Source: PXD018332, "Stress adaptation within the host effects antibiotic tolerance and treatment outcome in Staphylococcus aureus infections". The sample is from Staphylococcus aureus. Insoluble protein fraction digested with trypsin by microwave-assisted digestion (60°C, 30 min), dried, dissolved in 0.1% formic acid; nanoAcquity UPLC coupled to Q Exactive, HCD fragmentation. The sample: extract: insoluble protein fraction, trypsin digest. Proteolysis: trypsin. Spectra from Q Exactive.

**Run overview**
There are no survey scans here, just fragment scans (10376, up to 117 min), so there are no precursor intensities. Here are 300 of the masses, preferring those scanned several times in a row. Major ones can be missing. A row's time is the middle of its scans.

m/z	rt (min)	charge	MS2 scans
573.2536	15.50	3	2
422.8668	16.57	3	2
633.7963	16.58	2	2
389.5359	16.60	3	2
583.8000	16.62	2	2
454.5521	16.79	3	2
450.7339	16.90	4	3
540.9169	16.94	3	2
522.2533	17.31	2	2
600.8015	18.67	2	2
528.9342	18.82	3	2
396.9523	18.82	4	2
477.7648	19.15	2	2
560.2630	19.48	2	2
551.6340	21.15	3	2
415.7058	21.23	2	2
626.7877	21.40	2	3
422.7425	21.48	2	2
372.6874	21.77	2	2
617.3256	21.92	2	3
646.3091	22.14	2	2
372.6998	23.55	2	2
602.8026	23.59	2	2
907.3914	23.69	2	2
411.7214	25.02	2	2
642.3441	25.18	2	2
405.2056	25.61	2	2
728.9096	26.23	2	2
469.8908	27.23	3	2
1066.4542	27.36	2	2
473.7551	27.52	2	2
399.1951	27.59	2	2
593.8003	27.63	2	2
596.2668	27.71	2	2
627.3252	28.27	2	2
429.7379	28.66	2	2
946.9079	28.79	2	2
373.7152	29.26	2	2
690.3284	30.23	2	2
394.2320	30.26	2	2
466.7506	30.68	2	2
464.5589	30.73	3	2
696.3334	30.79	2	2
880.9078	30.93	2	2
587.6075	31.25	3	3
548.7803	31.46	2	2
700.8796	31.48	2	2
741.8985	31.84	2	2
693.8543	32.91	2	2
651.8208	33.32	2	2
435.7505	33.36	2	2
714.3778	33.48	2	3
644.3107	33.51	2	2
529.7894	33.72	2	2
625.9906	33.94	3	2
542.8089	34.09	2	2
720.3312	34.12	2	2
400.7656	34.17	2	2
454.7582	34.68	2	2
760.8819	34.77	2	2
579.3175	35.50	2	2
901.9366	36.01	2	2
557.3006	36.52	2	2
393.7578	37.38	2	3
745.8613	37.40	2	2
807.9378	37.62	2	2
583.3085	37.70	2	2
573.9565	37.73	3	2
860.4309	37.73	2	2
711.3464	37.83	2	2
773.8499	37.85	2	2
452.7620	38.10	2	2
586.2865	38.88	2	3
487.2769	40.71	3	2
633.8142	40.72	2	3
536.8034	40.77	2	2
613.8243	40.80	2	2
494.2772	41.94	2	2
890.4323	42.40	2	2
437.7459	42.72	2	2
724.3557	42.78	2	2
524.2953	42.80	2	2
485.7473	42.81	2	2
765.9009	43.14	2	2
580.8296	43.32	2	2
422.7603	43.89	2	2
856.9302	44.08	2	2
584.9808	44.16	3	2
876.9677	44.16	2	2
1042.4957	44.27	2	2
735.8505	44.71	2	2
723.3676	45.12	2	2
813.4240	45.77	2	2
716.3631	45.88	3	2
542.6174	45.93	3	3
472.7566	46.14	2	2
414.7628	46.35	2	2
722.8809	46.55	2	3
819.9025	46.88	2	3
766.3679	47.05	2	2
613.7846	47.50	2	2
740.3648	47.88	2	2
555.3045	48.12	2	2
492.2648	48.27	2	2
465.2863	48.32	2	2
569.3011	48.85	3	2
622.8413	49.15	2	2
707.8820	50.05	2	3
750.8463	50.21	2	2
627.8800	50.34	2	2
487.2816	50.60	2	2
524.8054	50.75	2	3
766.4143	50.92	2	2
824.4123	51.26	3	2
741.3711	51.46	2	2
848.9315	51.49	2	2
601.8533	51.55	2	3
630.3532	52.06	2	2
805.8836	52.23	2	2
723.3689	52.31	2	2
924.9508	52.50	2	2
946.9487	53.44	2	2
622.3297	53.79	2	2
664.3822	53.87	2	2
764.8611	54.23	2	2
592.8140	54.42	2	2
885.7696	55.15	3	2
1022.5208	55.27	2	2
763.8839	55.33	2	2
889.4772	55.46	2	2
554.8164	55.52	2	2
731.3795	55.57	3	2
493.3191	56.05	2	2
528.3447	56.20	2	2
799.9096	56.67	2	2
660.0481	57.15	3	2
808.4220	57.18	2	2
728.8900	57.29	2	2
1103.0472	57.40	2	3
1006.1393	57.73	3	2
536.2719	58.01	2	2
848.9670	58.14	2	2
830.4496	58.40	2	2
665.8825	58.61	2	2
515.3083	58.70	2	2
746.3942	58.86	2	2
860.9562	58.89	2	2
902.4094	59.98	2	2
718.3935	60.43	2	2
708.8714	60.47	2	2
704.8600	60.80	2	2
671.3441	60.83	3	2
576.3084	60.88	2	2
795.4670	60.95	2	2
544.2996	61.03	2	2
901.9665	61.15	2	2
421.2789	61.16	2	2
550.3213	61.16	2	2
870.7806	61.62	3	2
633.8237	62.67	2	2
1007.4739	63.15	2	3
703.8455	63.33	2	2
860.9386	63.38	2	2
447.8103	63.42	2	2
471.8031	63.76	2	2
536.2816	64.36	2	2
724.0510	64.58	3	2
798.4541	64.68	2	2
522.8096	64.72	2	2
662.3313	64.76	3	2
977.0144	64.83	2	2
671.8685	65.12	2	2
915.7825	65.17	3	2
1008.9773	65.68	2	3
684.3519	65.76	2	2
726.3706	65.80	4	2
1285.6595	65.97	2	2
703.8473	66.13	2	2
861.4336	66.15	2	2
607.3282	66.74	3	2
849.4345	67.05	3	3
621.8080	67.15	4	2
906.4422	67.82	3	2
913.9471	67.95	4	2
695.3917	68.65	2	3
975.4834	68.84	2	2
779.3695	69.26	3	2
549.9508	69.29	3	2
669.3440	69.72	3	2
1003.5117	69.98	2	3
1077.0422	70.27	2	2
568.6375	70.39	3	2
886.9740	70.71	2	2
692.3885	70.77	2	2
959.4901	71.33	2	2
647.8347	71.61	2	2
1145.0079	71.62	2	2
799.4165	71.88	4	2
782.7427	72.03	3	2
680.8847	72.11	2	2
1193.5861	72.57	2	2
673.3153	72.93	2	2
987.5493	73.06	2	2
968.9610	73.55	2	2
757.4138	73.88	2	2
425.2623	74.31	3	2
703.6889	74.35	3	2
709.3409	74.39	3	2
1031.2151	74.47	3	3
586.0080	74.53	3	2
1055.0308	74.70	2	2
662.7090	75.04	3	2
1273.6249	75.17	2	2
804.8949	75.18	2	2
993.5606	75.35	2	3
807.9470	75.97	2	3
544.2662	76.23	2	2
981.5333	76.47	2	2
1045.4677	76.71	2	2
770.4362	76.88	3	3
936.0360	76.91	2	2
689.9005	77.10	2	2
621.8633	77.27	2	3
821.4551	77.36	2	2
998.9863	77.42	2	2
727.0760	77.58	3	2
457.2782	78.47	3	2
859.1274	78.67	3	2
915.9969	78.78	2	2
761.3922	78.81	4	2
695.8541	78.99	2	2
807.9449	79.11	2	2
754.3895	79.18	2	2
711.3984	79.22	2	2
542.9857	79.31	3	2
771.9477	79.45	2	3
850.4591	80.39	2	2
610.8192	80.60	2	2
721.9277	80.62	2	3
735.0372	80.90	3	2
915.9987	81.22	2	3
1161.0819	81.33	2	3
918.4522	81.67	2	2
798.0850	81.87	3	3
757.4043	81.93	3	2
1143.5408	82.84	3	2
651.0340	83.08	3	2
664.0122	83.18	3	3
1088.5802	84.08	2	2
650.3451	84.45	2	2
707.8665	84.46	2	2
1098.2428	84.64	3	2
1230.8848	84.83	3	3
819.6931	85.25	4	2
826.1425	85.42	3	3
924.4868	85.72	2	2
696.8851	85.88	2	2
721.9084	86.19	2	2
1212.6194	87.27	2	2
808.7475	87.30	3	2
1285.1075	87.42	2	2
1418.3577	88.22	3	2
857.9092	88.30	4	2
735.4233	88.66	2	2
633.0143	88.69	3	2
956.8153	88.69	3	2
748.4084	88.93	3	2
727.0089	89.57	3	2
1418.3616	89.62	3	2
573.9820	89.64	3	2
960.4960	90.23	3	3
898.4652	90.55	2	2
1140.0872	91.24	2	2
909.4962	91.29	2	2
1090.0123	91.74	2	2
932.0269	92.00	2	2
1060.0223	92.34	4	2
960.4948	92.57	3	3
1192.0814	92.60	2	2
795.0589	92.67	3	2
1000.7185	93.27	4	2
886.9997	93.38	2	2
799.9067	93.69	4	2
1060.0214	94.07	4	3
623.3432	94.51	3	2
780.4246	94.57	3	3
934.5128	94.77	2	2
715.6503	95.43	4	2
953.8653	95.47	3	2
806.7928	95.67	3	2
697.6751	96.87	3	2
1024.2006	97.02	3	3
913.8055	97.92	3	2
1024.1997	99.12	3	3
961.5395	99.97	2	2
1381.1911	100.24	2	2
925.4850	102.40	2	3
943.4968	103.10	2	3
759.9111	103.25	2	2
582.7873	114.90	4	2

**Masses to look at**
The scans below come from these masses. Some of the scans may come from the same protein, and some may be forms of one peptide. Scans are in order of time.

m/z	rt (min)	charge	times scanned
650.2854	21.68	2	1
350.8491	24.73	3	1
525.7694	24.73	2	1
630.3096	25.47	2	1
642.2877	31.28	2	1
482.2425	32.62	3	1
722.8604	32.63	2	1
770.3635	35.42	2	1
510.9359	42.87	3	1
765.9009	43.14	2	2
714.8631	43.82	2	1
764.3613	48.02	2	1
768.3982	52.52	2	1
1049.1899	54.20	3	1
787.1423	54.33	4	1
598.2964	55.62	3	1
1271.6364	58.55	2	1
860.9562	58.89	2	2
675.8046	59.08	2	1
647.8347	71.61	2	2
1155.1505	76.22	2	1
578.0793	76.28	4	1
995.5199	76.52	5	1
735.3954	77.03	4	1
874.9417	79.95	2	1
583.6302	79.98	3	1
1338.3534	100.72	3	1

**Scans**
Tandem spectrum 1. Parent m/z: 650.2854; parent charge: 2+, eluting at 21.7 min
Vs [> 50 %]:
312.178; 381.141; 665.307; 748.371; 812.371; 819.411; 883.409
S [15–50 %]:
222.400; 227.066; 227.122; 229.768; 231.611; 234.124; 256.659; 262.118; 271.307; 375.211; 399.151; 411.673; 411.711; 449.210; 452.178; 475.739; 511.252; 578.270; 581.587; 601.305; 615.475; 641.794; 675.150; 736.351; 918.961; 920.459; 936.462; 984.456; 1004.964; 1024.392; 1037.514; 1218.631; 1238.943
Suggested sequence: EDATAFSM[Oxidation]QQR 0.99
Source protein: Phenylalanine--tRNA ligase beta subunit (pheT, P67040)
Identified fragments: 578.270 is y4, 665.307 is y5, 812.371 is y6, 883.409 is y7, 984.456 is y8, 601.305 is y5-CH4SO, 748.371 is y6-CH4SO, 819.411 is y7-CH4SO, 920.459 is y8-CH4SO, 227.066 is b2-H2O, 399.151 is b4-H2O

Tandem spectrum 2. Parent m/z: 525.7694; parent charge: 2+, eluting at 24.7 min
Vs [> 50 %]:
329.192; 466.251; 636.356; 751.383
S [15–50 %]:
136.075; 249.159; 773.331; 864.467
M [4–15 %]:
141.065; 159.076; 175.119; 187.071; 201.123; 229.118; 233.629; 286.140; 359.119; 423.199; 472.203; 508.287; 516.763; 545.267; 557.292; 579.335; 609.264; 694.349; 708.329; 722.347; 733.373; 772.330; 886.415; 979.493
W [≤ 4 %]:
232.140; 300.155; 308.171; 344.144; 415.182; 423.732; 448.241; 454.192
Suggested sequence: ADIDGLHPGR 0.99
Source protein: Phenylalanine--tRNA ligase beta subunit (pheT, P67040)
Identified fragments: 175.119 is y1, 232.140 is y2, 329.192 is y3, 466.251 is y4, 579.335 is y5, 636.356 is y6, 751.383 is y7, 864.467 is y8, 979.493 is y9, 187.071 is b2, 300.155 is b3, 415.182 is b4, 472.203 is b5, 722.347 is b7, 448.241 is y4-H2O, 733.373 is y7-H2O, 423.732 is y8-H2O^2+, 454.192 is b5-H2O, 159.076 is a2, 694.349 is a7, 516.763 is precursor-H2O^2+, 201.123 is int(DI-CO), 229.118 is int(DI), 286.140 is int(IDG), 308.171 is int(GLH), 344.144 is int(DID), 423.199 is int(DGLH)

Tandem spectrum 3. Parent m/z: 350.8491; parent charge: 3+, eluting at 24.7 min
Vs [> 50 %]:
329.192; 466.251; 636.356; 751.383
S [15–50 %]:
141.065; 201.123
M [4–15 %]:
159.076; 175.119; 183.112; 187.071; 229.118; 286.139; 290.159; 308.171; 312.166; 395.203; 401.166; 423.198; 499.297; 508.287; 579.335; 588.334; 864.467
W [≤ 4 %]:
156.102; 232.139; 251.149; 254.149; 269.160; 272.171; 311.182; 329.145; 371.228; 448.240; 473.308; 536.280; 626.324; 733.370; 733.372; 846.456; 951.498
Same neutral mass as scan 2, in a different charge state and at about the same time. Shared peaks include scan 2's y1, y2, y3, y4, y5, y6, y7 and y8.
Suggested sequence: ADIDGLHPGR 0.99
Source protein: Phenylalanine--tRNA ligase beta subunit (pheT, P67040)
Identified fragments: 175.119 is y1, 232.139 is y2, 329.192 is y3, 466.251 is y4, 579.335 is y5, 636.356 is y6, 751.383 is y7, 864.467 is y8, 187.071 is b2, 311.182 is y3-H2O, 312.166 is y3-NH3, 448.240 is y4-H2O, 733.372 is y7-H2O, 846.456 is y8-H2O, 159.076 is a2, 201.123 is int(DI-CO), 229.118 is int(DI), 251.149 is int(LH), 286.139 is int(IDG), 308.171 is int(GLH), 401.166 is int(DIDG), 423.198 is int(DGLH)

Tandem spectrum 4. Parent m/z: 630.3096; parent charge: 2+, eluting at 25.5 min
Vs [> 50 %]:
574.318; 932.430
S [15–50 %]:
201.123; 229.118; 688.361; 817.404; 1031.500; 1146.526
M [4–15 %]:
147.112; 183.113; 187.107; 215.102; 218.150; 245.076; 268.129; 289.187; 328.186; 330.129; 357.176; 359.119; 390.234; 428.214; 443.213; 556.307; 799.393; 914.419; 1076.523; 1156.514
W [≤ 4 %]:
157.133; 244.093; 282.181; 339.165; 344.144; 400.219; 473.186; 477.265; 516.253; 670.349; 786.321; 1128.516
Suggested sequence: LDVDENPSTAAK 0.99
Source protein: Thioredoxin (trxA, P0A0K6)
Identified fragments: 147.112 is y1, 218.150 is y2, 289.187 is y3, 390.234 is y4, 477.265 is y5, 574.318 is y6, 688.361 is y7, 817.404 is y8, 932.430 is y9, 1031.500 is y10, 516.253 is y10^2+, 1146.526 is y11, 229.118 is b2, 328.186 is b3, 443.213 is b4, 556.307 is y6-H2O, 670.349 is y7-H2O, 799.393 is y8-H2O, 914.419 is y9-H2O, 1128.516 is y11-H2O, 201.123 is a2, 187.107 is int(DV-CO), 215.102 is int(DV), 244.093 is int(EN), 245.076 is int(DE), 330.129 is int(DVD), 344.144 is int(VDE), 357.176 is int(PSTA), 359.119 is int(DEN), 428.214 is int(PSTAA)

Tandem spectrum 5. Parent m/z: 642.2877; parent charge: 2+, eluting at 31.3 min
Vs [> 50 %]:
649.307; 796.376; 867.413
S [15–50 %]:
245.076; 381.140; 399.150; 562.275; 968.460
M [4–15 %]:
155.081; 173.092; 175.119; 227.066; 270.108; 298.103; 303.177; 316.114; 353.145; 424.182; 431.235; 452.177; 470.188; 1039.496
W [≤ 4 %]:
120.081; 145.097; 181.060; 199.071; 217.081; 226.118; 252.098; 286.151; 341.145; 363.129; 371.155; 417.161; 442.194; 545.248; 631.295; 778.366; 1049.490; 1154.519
Relative to scan 1, the neutral mass is about 16.00 Da lighter. Shifted by that mass: that scan's y4 to 562.275, y5 to 649.307, y6 to 796.376, y7 to 867.413, y8 to 968.460.
Suggested sequence: EDATAFSMQQR 0.99
Source protein: Phenylalanine--tRNA ligase beta subunit (pheT, P67040)
Identified fragments: 175.119 is y1, 303.177 is y2, 431.235 is y3, 562.275 is y4, 649.307 is y5, 796.376 is y6, 867.413 is y7, 968.460 is y8, 1039.496 is y9, 1154.519 is y10, 245.076 is b2, 316.114 is b3, 417.161 is b4, 286.151 is y2-NH3, 545.248 is y4-NH3, 631.295 is y5-H2O, 778.366 is y6-H2O, 227.066 is b2-H2O, 298.103 is b3-H2O, 399.150 is b4-H2O, 470.188 is b5-H2O, 217.081 is a2, 145.097 is int(AT-CO), 155.081 is int(AT-H2O), 173.092 is int(AT), 120.081 is imm F

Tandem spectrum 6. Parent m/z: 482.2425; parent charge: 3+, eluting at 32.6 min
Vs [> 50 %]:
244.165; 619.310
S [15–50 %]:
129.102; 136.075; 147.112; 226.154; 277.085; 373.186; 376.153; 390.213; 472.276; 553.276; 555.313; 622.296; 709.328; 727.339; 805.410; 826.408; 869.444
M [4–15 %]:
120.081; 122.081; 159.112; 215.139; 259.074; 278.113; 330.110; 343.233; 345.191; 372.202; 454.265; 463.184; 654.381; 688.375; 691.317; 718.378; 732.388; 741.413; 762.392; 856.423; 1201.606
Suggested sequence: KFNYSSVM[Oxidation]EVPK 0.99
Source protein: Large ribosomal subunit protein uL5 (rplE, Q99S33)
Identified fragments: 147.112 is y1, 244.165 is y2, 343.233 is y3, 472.276 is y4, 619.310 is y5, 718.378 is y6, 805.410 is y7, 390.213 is b3, 553.276 is b4, 727.339 is b6, 826.408 is b7, 129.102 is y1-H2O, 226.154 is y2-H2O, 454.265 is y4-H2O, 555.313 is y5-CH4SO, 654.381 is y6-CH4SO, 741.413 is y7-CH4SO, 372.202 is b3-H2O, 373.186 is b3-NH3, 622.296 is b5-H2O, 709.328 is b6-H2O, 259.074 is int(M[Oxidation]E-H2O), 277.085 is int(M[Oxidation]E), 278.113 is int(NY), 376.153 is int(VM[Oxidation]E), 463.184 is int(SVM[Oxidation]E), 120.081 is imm F, 136.075 is imm Y

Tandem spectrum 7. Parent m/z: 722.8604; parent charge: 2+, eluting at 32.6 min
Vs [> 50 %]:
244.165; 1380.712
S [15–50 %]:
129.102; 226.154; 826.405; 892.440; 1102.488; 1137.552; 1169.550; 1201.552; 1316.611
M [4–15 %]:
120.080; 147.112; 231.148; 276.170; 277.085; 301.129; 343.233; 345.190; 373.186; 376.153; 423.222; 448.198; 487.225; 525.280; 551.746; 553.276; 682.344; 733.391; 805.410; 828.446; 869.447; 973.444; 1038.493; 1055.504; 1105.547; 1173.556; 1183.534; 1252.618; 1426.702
Same neutral mass as scan 6, at another charge and at about the same time. The peaks in common include scan 6's b4, b7, y1, y2, y3 and y7.
Suggested sequence: KFNYSSVM[Oxidation]EVPK 0.99
Source protein: Large ribosomal subunit protein uL5 (rplE, Q99S33)
Identified fragments: 147.112 is y1, 244.165 is y2, 343.233 is y3, 805.410 is y7, 892.440 is y8, 1055.504 is y9, 1169.550 is y10, 1316.611 is y11, 276.170 is b2, 553.276 is b4, 826.405 is b7, 973.444 is b8, 487.225 is b8^2+, 1102.488 is b9, 551.746 is b9^2+, 1201.552 is b10, 129.102 is y1-H2O, 226.154 is y2-H2O, 828.446 is y8-CH4SO, 1105.547 is y10-CH4SO, 1252.618 is y11-CH4SO, 373.186 is b3-NH3, 1038.493 is b9-CH4SO, 1137.552 is b10-CH4SO, 1183.534 is b10-H2O, 525.280 is a4, 1173.556 is a10, 277.085 is int(M[Oxidation]E), 376.153 is int(VM[Oxidation]E), 120.080 is imm F

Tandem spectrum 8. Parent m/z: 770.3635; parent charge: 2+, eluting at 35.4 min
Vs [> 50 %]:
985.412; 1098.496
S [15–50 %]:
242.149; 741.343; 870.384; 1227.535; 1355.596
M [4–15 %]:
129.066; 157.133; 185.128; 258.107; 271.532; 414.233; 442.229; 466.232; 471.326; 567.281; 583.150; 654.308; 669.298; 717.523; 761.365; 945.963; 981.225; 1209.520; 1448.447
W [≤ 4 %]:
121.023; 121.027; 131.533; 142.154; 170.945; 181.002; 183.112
Suggested sequence: ALGAEIDESSTTSMK 0.99
Source protein: UDP-N-acetylglucosamine 1-carboxyvinyltransferase 2 (murA2, P65456)
Identified fragments: 466.232 is y4, 567.281 is y5, 654.308 is y6, 741.343 is y7, 870.384 is y8, 985.412 is y9, 1098.496 is y10, 1227.535 is y11, 1355.596 is y13, 185.128 is b2, 242.149 is b3, 442.229 is b5, 1209.520 is y11-H2O, 669.298 is y13-H2O^2+, 157.133 is a2, 414.233 is a5, 129.066 is int(GA), 258.107 is int(GAE)

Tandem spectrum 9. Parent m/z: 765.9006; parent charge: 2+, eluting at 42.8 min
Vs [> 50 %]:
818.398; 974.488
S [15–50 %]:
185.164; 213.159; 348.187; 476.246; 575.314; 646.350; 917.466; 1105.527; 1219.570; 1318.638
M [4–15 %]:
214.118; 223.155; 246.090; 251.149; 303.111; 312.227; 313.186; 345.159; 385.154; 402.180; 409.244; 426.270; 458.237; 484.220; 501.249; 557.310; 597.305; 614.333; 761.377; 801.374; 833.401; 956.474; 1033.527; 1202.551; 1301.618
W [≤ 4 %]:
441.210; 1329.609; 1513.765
Suggested sequence: IVVNMGVGDAVQNSK 0.99
Source protein: Large ribosomal subunit protein uL5 (rplE, Q99S33)
Identified fragments: 348.187 is y3, 476.246 is y4, 575.314 is y5, 646.350 is y6, 761.377 is y7, 818.398 is y8, 917.466 is y9, 974.488 is y10, 1105.527 is y11, 1219.570 is y12, 1318.638 is y13, 213.159 is b2, 312.227 is b3, 426.270 is b4, 557.310 is b5, 614.333 is b6, 458.237 is y4-H2O, 801.374 is y8-NH3, 1202.551 is y12-NH3, 1301.618 is y13-NH3, 409.244 is b4-NH3, 597.305 is b6-NH3, 185.164 is a2, 214.118 is int(VN), 246.090 is int(NM), 303.111 is int(NMG), 313.186 is int(VVN), 345.159 is int(VNM), 402.180 is int(VNMG)

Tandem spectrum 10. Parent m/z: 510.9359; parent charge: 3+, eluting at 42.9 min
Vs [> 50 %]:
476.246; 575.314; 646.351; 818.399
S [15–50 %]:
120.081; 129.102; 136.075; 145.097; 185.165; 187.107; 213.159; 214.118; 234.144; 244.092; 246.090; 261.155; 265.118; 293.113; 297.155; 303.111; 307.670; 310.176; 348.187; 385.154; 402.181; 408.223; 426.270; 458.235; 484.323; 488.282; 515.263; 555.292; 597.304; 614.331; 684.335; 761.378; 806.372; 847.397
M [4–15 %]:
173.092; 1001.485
Same neutral mass as scan 9, at another charge and at about the same time. Recurring here: scan 9's b4, b6, y3, y4, y5, y6, y7 and y8.
Suggested sequence: IVVNMGVGDAVQNSK 0.99
Source protein: Large ribosomal subunit protein uL5 (rplE, Q99S33)
Identified fragments: 234.144 is y2, 348.187 is y3, 476.246 is y4, 575.314 is y5, 646.351 is y6, 761.378 is y7, 818.399 is y8, 213.159 is b2, 426.270 is b4, 614.331 is b6, 129.102 is y1-H2O, 458.235 is y4-H2O, 597.304 is b6-NH3, 185.165 is a2, 214.118 is int(VN), 244.092 is int(GDA), 246.090 is int(NM), 303.111 is int(NMG), 402.181 is int(VNMG)

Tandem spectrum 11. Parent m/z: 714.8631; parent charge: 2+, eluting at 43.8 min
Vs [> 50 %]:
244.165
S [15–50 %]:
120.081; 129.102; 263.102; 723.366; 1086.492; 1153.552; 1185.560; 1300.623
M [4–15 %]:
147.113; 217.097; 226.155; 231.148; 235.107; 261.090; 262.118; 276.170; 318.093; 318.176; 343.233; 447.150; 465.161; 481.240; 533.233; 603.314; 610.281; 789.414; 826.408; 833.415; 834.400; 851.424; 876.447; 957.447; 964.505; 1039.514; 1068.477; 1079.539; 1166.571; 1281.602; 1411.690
Against scan 6, this peptide measures about 15.99 Da lighter. Shared peaks include that scan's b7, y1, y2 and y3. Moved by the same mass: that scan's y5 to 603.314, y7 to 789.414.
Suggested sequence: KFNYSSVMEVPK 0.99
Source protein: Large ribosomal subunit protein uL5 (rplE, Q99S33)
Identified fragments: 147.113 is y1, 244.165 is y2, 343.233 is y3, 603.314 is y5, 789.414 is y7, 876.447 is y8, 1039.514 is y9, 1153.552 is y10, 1300.623 is y11, 276.170 is b2, 826.408 is b7, 957.447 is b8, 1086.492 is b9, 1185.560 is b10, 129.102 is y1-H2O, 226.155 is y2-H2O, 1068.477 is b9-H2O, 261.090 is int(ME), 262.118 is int(FN), 120.081 is imm F
Apparently also in the isolation window: FDSDIQLEYNGK/2 at m/z 714.84, with 263.102 is b2, 318.176 is y3, 465.161 is b4, 481.240 is y4, 610.281 is y5, 723.366 is y6, 851.424 is y7, 964.505 is y8, 1079.539 is y9, 1166.571 is y10

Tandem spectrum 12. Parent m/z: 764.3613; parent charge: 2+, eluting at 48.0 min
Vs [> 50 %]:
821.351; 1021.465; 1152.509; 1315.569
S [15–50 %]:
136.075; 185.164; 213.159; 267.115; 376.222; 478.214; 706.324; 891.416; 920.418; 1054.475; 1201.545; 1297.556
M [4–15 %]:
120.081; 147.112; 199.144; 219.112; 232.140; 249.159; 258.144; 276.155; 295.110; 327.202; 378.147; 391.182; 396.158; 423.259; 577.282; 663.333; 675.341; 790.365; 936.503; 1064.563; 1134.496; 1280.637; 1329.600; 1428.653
Suggested sequence: VLYMTVDEVSDEK 0.90
Source protein: Phosphoribosylformylglycinamidine synthase subunit PurS (purS, A0A8G2HZG4)
Identified fragments: 147.112 is y1, 276.155 is y2, 391.182 is y3, 478.214 is y4, 577.282 is y5, 706.324 is y6, 821.351 is y7, 920.418 is y8, 1021.465 is y9, 1152.509 is y10, 1315.569 is y11, 1428.653 is y12, 213.159 is b2, 376.222 is b3, 258.144 is y2-H2O, 1134.496 is y10-H2O, 1297.556 is y11-H2O, 185.164 is a2, 267.115 is int(YM-CO), 295.110 is int(YM), 378.147 is int(YMT-H2O), 396.158 is int(YMT), 136.075 is imm Y

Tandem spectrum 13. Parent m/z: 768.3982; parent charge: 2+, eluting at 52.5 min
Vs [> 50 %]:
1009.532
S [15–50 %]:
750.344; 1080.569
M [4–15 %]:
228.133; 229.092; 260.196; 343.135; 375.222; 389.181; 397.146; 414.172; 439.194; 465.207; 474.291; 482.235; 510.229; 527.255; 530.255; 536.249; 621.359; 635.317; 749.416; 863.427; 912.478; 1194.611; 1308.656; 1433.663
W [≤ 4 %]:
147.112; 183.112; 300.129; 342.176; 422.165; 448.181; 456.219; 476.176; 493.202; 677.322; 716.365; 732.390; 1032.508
Suggested sequence: INNNAPYQFVDIK 0.99
Source protein: UDP-N-acetylglucosamine 1-carboxyvinyltransferase 2 (murA2, P65456)
Identified fragments: 147.112 is y1, 260.196 is y2, 375.222 is y3, 474.291 is y4, 621.359 is y5, 749.416 is y6, 912.478 is y7, 1009.532 is y8, 1080.569 is y9, 1194.611 is y10, 1308.656 is y11, 228.133 is b2, 342.176 is b3, 456.219 is b4, 527.255 is b5, 732.390 is y6-NH3, 439.194 is b4-NH3, 510.229 is b5-NH3, 229.092 is int(NN), 300.129 is int(NNA), 343.135 is int(NNN), 389.181 is int(PYQ), 414.172 is int(NNNA), 536.249 is int(PYQF), 635.317 is int(PYQFV), 750.344 is int(PYQFVD)

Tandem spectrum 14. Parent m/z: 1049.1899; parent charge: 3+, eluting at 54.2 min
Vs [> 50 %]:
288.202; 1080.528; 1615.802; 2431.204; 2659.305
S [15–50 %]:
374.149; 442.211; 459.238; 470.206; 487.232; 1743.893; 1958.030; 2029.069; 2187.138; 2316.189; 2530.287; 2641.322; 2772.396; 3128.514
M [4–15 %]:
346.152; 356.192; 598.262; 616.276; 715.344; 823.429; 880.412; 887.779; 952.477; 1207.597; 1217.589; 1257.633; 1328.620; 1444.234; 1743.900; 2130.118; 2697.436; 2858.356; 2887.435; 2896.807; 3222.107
Suggested sequence: MGANIEVDEGTATIKPSTLHGAEVYASDLR 0.99
Source protein: UDP-N-acetylglucosamine 1-carboxyvinyltransferase 2 (murA2, P65456)
Identified fragments: 288.202 is y2, 823.429 is y7, 952.477 is y8, 1080.528 is y10, 1217.589 is y11, 1615.802 is y15, 1743.900 is y16, 1958.030 is y18, 2029.069 is y19, 2130.118 is y20, 2187.138 is y21, 2316.189 is y22, 2431.204 is y23, 2530.287 is y24, 2659.305 is y25, 2772.396 is y26, 374.149 is b4, 487.232 is b5, 616.276 is b6, 715.344 is b7, 2858.356 is b28, 1207.597 is y23-NH3^2+, 2641.322 is y25-H2O, 470.206 is b5-NH3, 598.262 is b6-H2O, 346.152 is a4, 459.238 is a5, 356.192 is int(GANI)

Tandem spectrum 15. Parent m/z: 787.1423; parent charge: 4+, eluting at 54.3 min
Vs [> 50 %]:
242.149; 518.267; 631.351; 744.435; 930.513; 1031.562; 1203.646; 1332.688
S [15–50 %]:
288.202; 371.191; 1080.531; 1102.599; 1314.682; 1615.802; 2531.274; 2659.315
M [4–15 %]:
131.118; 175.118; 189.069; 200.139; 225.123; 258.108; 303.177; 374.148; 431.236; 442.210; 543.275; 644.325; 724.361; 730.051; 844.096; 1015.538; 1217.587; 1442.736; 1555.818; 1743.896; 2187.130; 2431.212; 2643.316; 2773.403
The same neutral mass as scan 14, at another charge and at about the same time. Recurring here: scan 14's y2, y10, y11, y15, y16, y21, y23 and y25.
Suggested sequence: MGANIEVDEGTATIKPSTLHGAEVYASDLR 0.90
Source protein: UDP-N-acetylglucosamine 1-carboxyvinyltransferase 2 (murA2, P65456)
Identified fragments: 175.118 is y1, 288.202 is y2, 724.361 is y6, 1080.531 is y10, 1217.587 is y11, 1615.802 is y15, 1743.896 is y16, 2187.130 is y21, 2431.212 is y23, 844.096 is y24^3+, 2659.315 is y25, 189.069 is b2, 374.148 is b4, 258.108 is int(GAE)

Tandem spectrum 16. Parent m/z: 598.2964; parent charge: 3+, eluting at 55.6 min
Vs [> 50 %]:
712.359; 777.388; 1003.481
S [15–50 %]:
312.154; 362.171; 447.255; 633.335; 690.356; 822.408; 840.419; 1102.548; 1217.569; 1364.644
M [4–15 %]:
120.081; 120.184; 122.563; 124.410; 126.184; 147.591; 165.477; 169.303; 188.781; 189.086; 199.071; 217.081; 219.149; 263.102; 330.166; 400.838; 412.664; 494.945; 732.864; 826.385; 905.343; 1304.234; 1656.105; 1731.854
Suggested sequence: DTLVFDVYQGEHLEK 0.99
Source protein: Phenylalanine--tRNA ligase beta subunit (pheT, P67040)
Identified fragments: 712.359 is y6, 840.419 is y7, 1003.481 is y8, 1102.548 is y9, 1217.569 is y10, 1364.644 is y11, 217.081 is b2, 330.166 is b3, 822.408 is y7-H2O, 199.071 is b2-H2O, 312.154 is b3-H2O, 189.086 is a2, 263.102 is int(FD), 362.171 is int(VFD), 120.081 is imm F

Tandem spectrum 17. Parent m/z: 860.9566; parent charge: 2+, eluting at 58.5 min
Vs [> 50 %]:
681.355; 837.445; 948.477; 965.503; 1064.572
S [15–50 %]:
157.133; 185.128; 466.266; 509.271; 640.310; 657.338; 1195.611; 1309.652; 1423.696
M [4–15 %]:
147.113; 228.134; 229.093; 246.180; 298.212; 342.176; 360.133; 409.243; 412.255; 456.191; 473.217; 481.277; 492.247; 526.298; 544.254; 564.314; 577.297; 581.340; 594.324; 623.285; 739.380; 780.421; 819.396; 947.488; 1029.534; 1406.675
Suggested sequence: ALLNNMVQGVSQGYVK 0.99
Source protein: Large ribosomal subunit protein uL6 (rplF, Q99S36)
Identified fragments: 147.113 is y1, 246.180 is y2, 409.243 is y3, 466.266 is y4, 594.324 is y5, 681.355 is y6, 780.421 is y7, 837.445 is y8, 965.503 is y9, 1064.572 is y10, 1195.611 is y11, 1309.652 is y12, 1423.696 is y13, 185.128 is b2, 298.212 is b3, 412.255 is b4, 526.298 is b5, 657.338 is b6, 577.297 is y5-NH3, 947.488 is y9-H2O, 948.477 is y9-NH3, 1406.675 is y13-NH3, 509.271 is b5-NH3, 640.310 is b6-NH3, 739.380 is b7-NH3, 157.133 is a2, 228.134 is int(LN), 229.093 is int(NN), 342.176 is int(LNN), 360.133 is int(NNM), 473.217 is int(LNNM)

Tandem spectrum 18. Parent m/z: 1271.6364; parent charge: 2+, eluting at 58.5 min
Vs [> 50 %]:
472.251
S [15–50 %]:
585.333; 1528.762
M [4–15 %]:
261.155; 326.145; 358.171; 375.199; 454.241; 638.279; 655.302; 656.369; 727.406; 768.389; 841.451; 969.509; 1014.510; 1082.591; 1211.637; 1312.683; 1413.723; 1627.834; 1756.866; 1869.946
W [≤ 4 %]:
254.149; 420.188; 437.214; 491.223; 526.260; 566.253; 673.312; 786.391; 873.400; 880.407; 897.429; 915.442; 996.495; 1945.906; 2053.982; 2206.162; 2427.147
Suggested sequence: ASLNGTELEVDTTEIQNAALPNNK 0.95; alternatively ATLNGSELEVDTTEIQNAALPNNK 0.05
The fragments do not clearly separate these candidates.
Source protein: UDP-N-acetylglucosamine 1-carboxyvinyltransferase 2 (murA2, P65456)
Identified fragments for the leading candidate: 261.155 is y2, 375.199 is y3, 472.251 is y4, 585.333 is y5, 656.369 is y6, 727.406 is y7, 841.451 is y8, 969.509 is y9, 1082.591 is y10, 1211.637 is y11, 1312.683 is y12, 1413.723 is y13, 1528.762 is y14, 1627.834 is y15, 1756.866 is y16, 1869.946 is y17, 673.312 is b7, 786.391 is b8, 915.442 is b9, 1014.510 is b10, 358.171 is y3-NH3, 454.241 is y4-H2O, 254.149 is b3-H2O, 526.260 is b6-H2O, 655.302 is b7-H2O, 768.389 is b8-H2O, 897.429 is b9-H2O, 996.495 is b10-H2O, 2053.982 is b20-NH3, 326.145 is int(PNN)

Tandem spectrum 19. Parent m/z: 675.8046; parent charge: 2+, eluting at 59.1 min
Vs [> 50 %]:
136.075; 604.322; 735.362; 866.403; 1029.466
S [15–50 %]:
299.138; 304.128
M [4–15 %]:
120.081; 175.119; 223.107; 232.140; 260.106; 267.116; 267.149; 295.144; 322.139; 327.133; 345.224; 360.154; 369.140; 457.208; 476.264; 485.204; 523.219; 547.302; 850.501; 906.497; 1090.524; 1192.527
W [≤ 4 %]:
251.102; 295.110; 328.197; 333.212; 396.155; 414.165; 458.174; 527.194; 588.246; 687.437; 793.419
Suggested sequence: ASYYMMGAMLGR 0.99
Source protein: UDP-N-acetylglucosamine 1-carboxyvinyltransferase 2 (murA2, P65456)
Identified fragments: 175.119 is y1, 232.140 is y2, 345.224 is y3, 476.264 is y4, 547.302 is y5, 604.322 is y6, 735.362 is y7, 866.403 is y8, 1029.466 is y9, 1192.527 is y10, 322.139 is b3, 485.204 is b4, 328.197 is y3-NH3, 304.128 is b3-H2O, 457.208 is a4, 223.107 is int(SY-CO), 251.102 is int(SY), 260.106 is int(MGA), 267.116 is int(YM-CO), 295.110 is int(YM), 299.138 is int(YY-CO), 327.133 is int(YY), 396.155 is int(SYY-H2O), 414.165 is int(SYY), 458.174 is int(YYM), 136.075 is imm Y

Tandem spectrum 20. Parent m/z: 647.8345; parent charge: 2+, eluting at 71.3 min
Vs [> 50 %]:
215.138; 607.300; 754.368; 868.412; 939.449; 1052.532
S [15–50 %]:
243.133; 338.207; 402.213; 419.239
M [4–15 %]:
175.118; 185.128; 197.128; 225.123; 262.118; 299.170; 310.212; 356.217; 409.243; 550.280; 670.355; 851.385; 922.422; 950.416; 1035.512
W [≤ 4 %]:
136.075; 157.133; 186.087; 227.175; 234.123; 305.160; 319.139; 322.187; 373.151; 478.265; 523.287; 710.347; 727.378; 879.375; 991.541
Suggested sequence: ELLANFGMPFR 0.99
Source protein: Large ribosomal subunit protein uL5 (rplE, Q99S33)
Identified fragments: 175.118 is y1, 322.187 is y2, 419.239 is y3, 550.280 is y4, 607.300 is y5, 754.368 is y6, 868.412 is y7, 939.449 is y8, 1052.532 is y9, 243.133 is b2, 356.217 is b3, 305.160 is y2-NH3, 402.213 is y3-NH3, 851.385 is y7-NH3, 922.422 is y8-NH3, 1035.512 is y9-NH3, 225.123 is b2-H2O, 338.207 is b3-H2O, 409.243 is b4-H2O, 523.287 is b5-H2O, 670.355 is b6-H2O, 727.378 is b7-H2O, 215.138 is a2, 157.133 is int(LA-CO), 185.128 is int(LA), 186.087 is int(AN), 227.175 is int(LL), 234.123 is int(NF-CO), 262.118 is int(NF), 299.170 is int(LAN), 319.139 is int(NFG)

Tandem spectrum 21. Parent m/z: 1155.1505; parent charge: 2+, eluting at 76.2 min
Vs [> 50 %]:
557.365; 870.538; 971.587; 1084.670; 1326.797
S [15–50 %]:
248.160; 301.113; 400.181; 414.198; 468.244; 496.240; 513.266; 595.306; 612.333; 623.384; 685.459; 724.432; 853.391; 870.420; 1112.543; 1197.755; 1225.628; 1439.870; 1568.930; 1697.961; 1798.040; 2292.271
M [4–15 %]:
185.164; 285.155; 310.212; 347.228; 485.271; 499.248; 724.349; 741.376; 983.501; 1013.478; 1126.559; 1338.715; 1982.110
Suggested sequence: VLDNAVEELELITGQKPLVTK 0.99
Source protein: Large ribosomal subunit protein uL5 (rplE, Q99S33)
Identified fragments: 248.160 is y2, 347.228 is y3, 557.365 is y5, 685.459 is y6, 870.538 is y8, 971.587 is y9, 1084.670 is y10, 1197.755 is y11, 1326.797 is y12, 1439.870 is y13, 1568.930 is y14, 1697.961 is y15, 1982.110 is y18, 513.266 is b5, 612.333 is b6, 741.376 is b7, 870.420 is b8, 983.501 is b9, 1112.543 is b10, 1225.628 is b11, 1338.715 is b12, 496.240 is b5-NH3, 595.306 is b6-NH3, 724.349 is b7-NH3, 853.391 is b8-NH3, 185.164 is a2, 485.271 is a5, 285.155 is int(NAV), 301.113 is int(DNA), 310.212 is int(PLV), 400.181 is int(DNAV), 414.198 is int(LDNA)

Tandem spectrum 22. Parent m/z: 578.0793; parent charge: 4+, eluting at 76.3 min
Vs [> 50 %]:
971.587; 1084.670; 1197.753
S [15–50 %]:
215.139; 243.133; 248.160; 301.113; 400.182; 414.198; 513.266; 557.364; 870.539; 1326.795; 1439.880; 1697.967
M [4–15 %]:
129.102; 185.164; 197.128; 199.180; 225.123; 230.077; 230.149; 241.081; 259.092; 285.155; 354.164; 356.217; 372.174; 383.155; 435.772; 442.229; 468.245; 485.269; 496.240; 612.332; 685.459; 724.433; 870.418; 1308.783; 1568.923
Same neutral mass as scan 21, at another charge and at about the same time. Shared peaks include that scan's y8, y9, y10, y11, y12, y13, y14 and y15.
Suggested sequence: VLDNAVEELELITGQKPLVTK 0.99
Source protein: Large ribosomal subunit protein uL5 (rplE, Q99S33)
Identified fragments: 248.160 is y2, 557.364 is y5, 685.459 is y6, 870.539 is y8, 435.772 is y8^2+, 971.587 is y9, 1084.670 is y10, 1197.753 is y11, 1326.795 is y12, 1439.880 is y13, 1568.923 is y14, 1697.967 is y15, 442.229 is b4, 513.266 is b5, 612.332 is b6, 870.418 is b8, 129.102 is y1-H2O, 230.149 is y2-H2O, 1308.783 is y12-H2O, 496.240 is b5-NH3, 185.164 is a2, 485.269 is a5, 197.128 is int(IT-H2O), 215.139 is int(IT), 225.123 is int(EL-H2O), 230.077 is int(DN), 241.081 is int(EE-H2O), 243.133 is int(EL), 259.092 is int(EE), 285.155 is int(NAV), 301.113 is int(DNA), 354.164 is int(EEL-H2O), 356.217 is int(LEL), 372.174 is int(EEL), 400.182 is int(DNAV), 414.198 is int(LDNA)

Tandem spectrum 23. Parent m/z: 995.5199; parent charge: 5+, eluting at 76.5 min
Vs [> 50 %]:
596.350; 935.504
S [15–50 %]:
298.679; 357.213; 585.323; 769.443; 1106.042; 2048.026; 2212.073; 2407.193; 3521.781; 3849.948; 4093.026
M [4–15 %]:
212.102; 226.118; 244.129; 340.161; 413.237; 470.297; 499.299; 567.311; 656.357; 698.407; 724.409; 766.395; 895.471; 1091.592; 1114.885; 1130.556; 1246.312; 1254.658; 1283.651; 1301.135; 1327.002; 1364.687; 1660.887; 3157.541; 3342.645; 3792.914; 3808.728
Suggested sequence: unknown

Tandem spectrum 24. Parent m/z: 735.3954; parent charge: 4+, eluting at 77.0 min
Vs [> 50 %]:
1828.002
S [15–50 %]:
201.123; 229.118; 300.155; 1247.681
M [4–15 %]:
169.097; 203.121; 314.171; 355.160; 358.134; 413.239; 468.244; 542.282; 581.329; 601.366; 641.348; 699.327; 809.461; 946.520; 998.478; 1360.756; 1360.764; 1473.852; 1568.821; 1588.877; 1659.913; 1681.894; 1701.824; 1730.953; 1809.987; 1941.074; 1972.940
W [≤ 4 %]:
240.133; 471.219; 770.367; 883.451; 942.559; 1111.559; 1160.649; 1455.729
Suggested sequence: DIALEVDQNIPAADLLSTIHAHGGNILK 0.99
Source protein: Phenylalanine--tRNA ligase beta subunit (pheT, P67040)
Identified fragments: 601.366 is y6, 809.461 is y8, 946.520 is y9, 1160.649 is y11, 1247.681 is y12, 1360.764 is y13, 1473.852 is y14, 1588.877 is y15, 1659.913 is y16, 1730.953 is y17, 1828.002 is y18, 1941.074 is y19, 229.118 is b2, 300.155 is b3, 413.239 is b4, 542.282 is b5, 641.348 is b6, 998.478 is b9, 1111.559 is b10, 1809.987 is y18-H2O, 201.123 is a2, 169.097 is int(PA), 240.133 is int(PAA), 314.171 is int(ALE), 355.160 is int(PAAD), 358.134 is int(DQN), 468.244 is int(PAADL), 471.219 is int(DQNI), 581.329 is int(PAADLL)

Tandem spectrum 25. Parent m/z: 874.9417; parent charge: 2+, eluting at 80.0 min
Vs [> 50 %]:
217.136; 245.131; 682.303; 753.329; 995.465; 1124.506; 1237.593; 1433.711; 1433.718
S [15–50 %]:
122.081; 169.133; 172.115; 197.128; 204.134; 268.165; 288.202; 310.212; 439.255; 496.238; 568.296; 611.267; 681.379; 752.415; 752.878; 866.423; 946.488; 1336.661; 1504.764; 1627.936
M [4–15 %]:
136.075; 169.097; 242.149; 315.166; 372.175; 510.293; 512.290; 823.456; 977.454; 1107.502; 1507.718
Suggested sequence: MIAPVLEELAADYEGK 0.99
Source protein: Thioredoxin (trxA, P0A0K6)
Identified fragments: 204.134 is y2, 496.238 is y4, 611.267 is y5, 682.303 is y6, 866.423 is y8, 995.465 is y9, 1124.506 is y10, 1237.593 is y11, 1336.661 is y12, 1433.718 is y13, 752.878 is y14^2+, 245.131 is b2, 512.290 is b5, 315.166 is y3-H2O, 977.454 is y9-H2O, 217.136 is a2, 169.097 is int(AP), 169.133 is int(PV-CO), 197.128 is int(PV), 268.165 is int(APV), 310.212 is int(PVL), 372.175 is int(LEE), 439.255 is int(PVLE), 568.296 is int(PVLEE), 681.379 is int(PVLEEL), 136.075 is imm Y

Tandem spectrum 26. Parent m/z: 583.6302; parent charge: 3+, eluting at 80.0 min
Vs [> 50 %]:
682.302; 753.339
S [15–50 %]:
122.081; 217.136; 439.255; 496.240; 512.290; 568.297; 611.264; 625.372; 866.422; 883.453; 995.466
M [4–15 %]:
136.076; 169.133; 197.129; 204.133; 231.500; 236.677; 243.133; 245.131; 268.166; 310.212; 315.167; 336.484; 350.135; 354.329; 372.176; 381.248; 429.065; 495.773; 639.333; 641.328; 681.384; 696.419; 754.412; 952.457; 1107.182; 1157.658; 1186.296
Same neutral mass as scan 25, at another charge and at about the same time. The peaks in common include that scan's b2, b5, y2, y4, y5, y6, y8 and y9.
Suggested sequence: MIAPVLEELAADYEGK 0.99
Source protein: Thioredoxin (trxA, P0A0K6)
Identified fragments: 204.133 is y2, 496.240 is y4, 611.264 is y5, 682.302 is y6, 753.339 is y7, 866.422 is y8, 995.466 is y9, 245.131 is b2, 512.290 is b5, 625.372 is b6, 754.412 is b7, 883.453 is b8, 315.167 is y3-H2O, 217.136 is a2, 169.133 is int(PV-CO), 197.129 is int(PV), 243.133 is int(LE), 268.166 is int(APV), 310.212 is int(PVL), 350.135 is int(ADY), 372.176 is int(LEE), 381.248 is int(IAPV), 439.255 is int(PVLE), 568.297 is int(PVLEE), 681.384 is int(PVLEEL), 136.076 is imm Y

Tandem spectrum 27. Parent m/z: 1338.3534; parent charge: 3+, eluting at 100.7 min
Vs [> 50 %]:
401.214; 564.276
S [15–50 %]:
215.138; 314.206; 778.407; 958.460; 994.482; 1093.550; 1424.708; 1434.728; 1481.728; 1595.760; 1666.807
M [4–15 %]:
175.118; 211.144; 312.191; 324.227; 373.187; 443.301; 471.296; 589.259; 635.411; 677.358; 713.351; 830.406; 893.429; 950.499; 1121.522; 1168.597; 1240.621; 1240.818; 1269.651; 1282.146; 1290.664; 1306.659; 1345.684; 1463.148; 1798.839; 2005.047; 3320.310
Suggested sequence: TLVYPGFATDLQQPITPLLFMANGPSFVTDTIYPER 0.99
Source protein: UDP-N-acetylglucosamine 1-carboxyvinyltransferase 2 (murA2, P65456)
Identified fragments: 175.118 is y1, 401.214 is y3, 564.276 is y4, 677.358 is y5, 893.429 is y7, 994.482 is y8, 1093.550 is y9, 1240.621 is y10, 1424.708 is y12, 1481.728 is y13, 1595.760 is y14, 1666.807 is y15, 215.138 is b2, 314.206 is b3, 778.407 is b7, 950.499 is b9, 1306.659 is b12, 1434.728 is b13, 1345.684 is y24-NH3^2+, 211.144 is int(PI), 312.191 is int(PIT), 324.227 is int(PLL), 373.187 is int(PGFA), 471.296 is int(PLLF), 589.259 is int(PGFATD), 635.411 is int(PITPLL)

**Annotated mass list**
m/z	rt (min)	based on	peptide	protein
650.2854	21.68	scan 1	EDATAFSM[Oxidation]QQR	pheT
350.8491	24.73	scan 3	ADIDGLHPGR	pheT
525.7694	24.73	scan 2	ADIDGLHPGR	pheT
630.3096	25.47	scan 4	LDVDENPSTAAK	trxA
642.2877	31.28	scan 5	EDATAFSMQQR	pheT
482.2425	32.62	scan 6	KFNYSSVM[Oxidation]EVPK	rplE
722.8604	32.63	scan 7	KFNYSSVM[Oxidation]EVPK	rplE
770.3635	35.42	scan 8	ALGAEIDESSTTSMK	murA2
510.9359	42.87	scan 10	IVVNMGVGDAVQNSK	rplE
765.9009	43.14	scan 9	IVVNMGVGDAVQNSK	rplE
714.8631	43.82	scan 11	KFNYSSVMEVPK	rplE
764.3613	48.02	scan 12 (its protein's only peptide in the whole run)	VLYMTVDEVSDEK	purS (rests on one peptide)
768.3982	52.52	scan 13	INNNAPYQFVDIK	murA2
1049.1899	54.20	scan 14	MGANIEVDEGTATIKPSTLHGAEVYASDLR	murA2
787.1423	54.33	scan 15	MGANIEVDEGTATIKPSTLHGAEVYASDLR	murA2
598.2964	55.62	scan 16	DTLVFDVYQGEHLEK	pheT
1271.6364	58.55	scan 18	ASLNGTELEVDTTEIQNAALPNNK	murA2
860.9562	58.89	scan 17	ALLNNMVQGVSQGYVK	rplF
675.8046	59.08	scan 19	ASYYMMGAMLGR	murA2
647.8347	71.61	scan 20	ELLANFGMPFR	rplE
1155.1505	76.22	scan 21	VLDNAVEELELITGQKPLVTK	rplE
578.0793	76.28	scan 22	VLDNAVEELELITGQKPLVTK	rplE
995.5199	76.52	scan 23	unassigned	-
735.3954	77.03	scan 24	DIALEVDQNIPAADLLSTIHAHGGNILK	pheT
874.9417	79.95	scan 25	MIAPVLEELAADYEGK	trxA
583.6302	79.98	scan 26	MIAPVLEELAADYEGK	trxA
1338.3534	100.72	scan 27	TLVYPGFATDLQQPITPLLFMANGPSFVTDTIYPER	murA2

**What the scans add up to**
- Scans 1, 2, 3, 5, 16 and 24: 4 peptides of Phenylalanine--tRNA ligase beta subunit (pheT, P67040). These scans cover residues 527-537, 645-654 and 716-758 of its 800 residues.
- Scans 4, 25 and 26: 2 peptides of Thioredoxin (trxA, P0A0K6). These scans cover residues 34-49 and 55-66 of its 104 residues.
- Scans 6, 7, 9, 10, 11, 20, 21 and 22: 4 peptides of Large ribosomal subunit protein uL5 (rplE, Q99S33). These scans cover residues 19-30, 34-69 and 168-178 of its 179 residues.
- Scans 8, 13, 14, 15, 18, 19 and 27: 6 peptides of UDP-N-acetylglucosamine 1-carboxyvinyltransferase 2 (murA2, P65456). These scans cover residues 66-89, 95-106, 134-148, 285-333 and 343-372 of its 419 residues.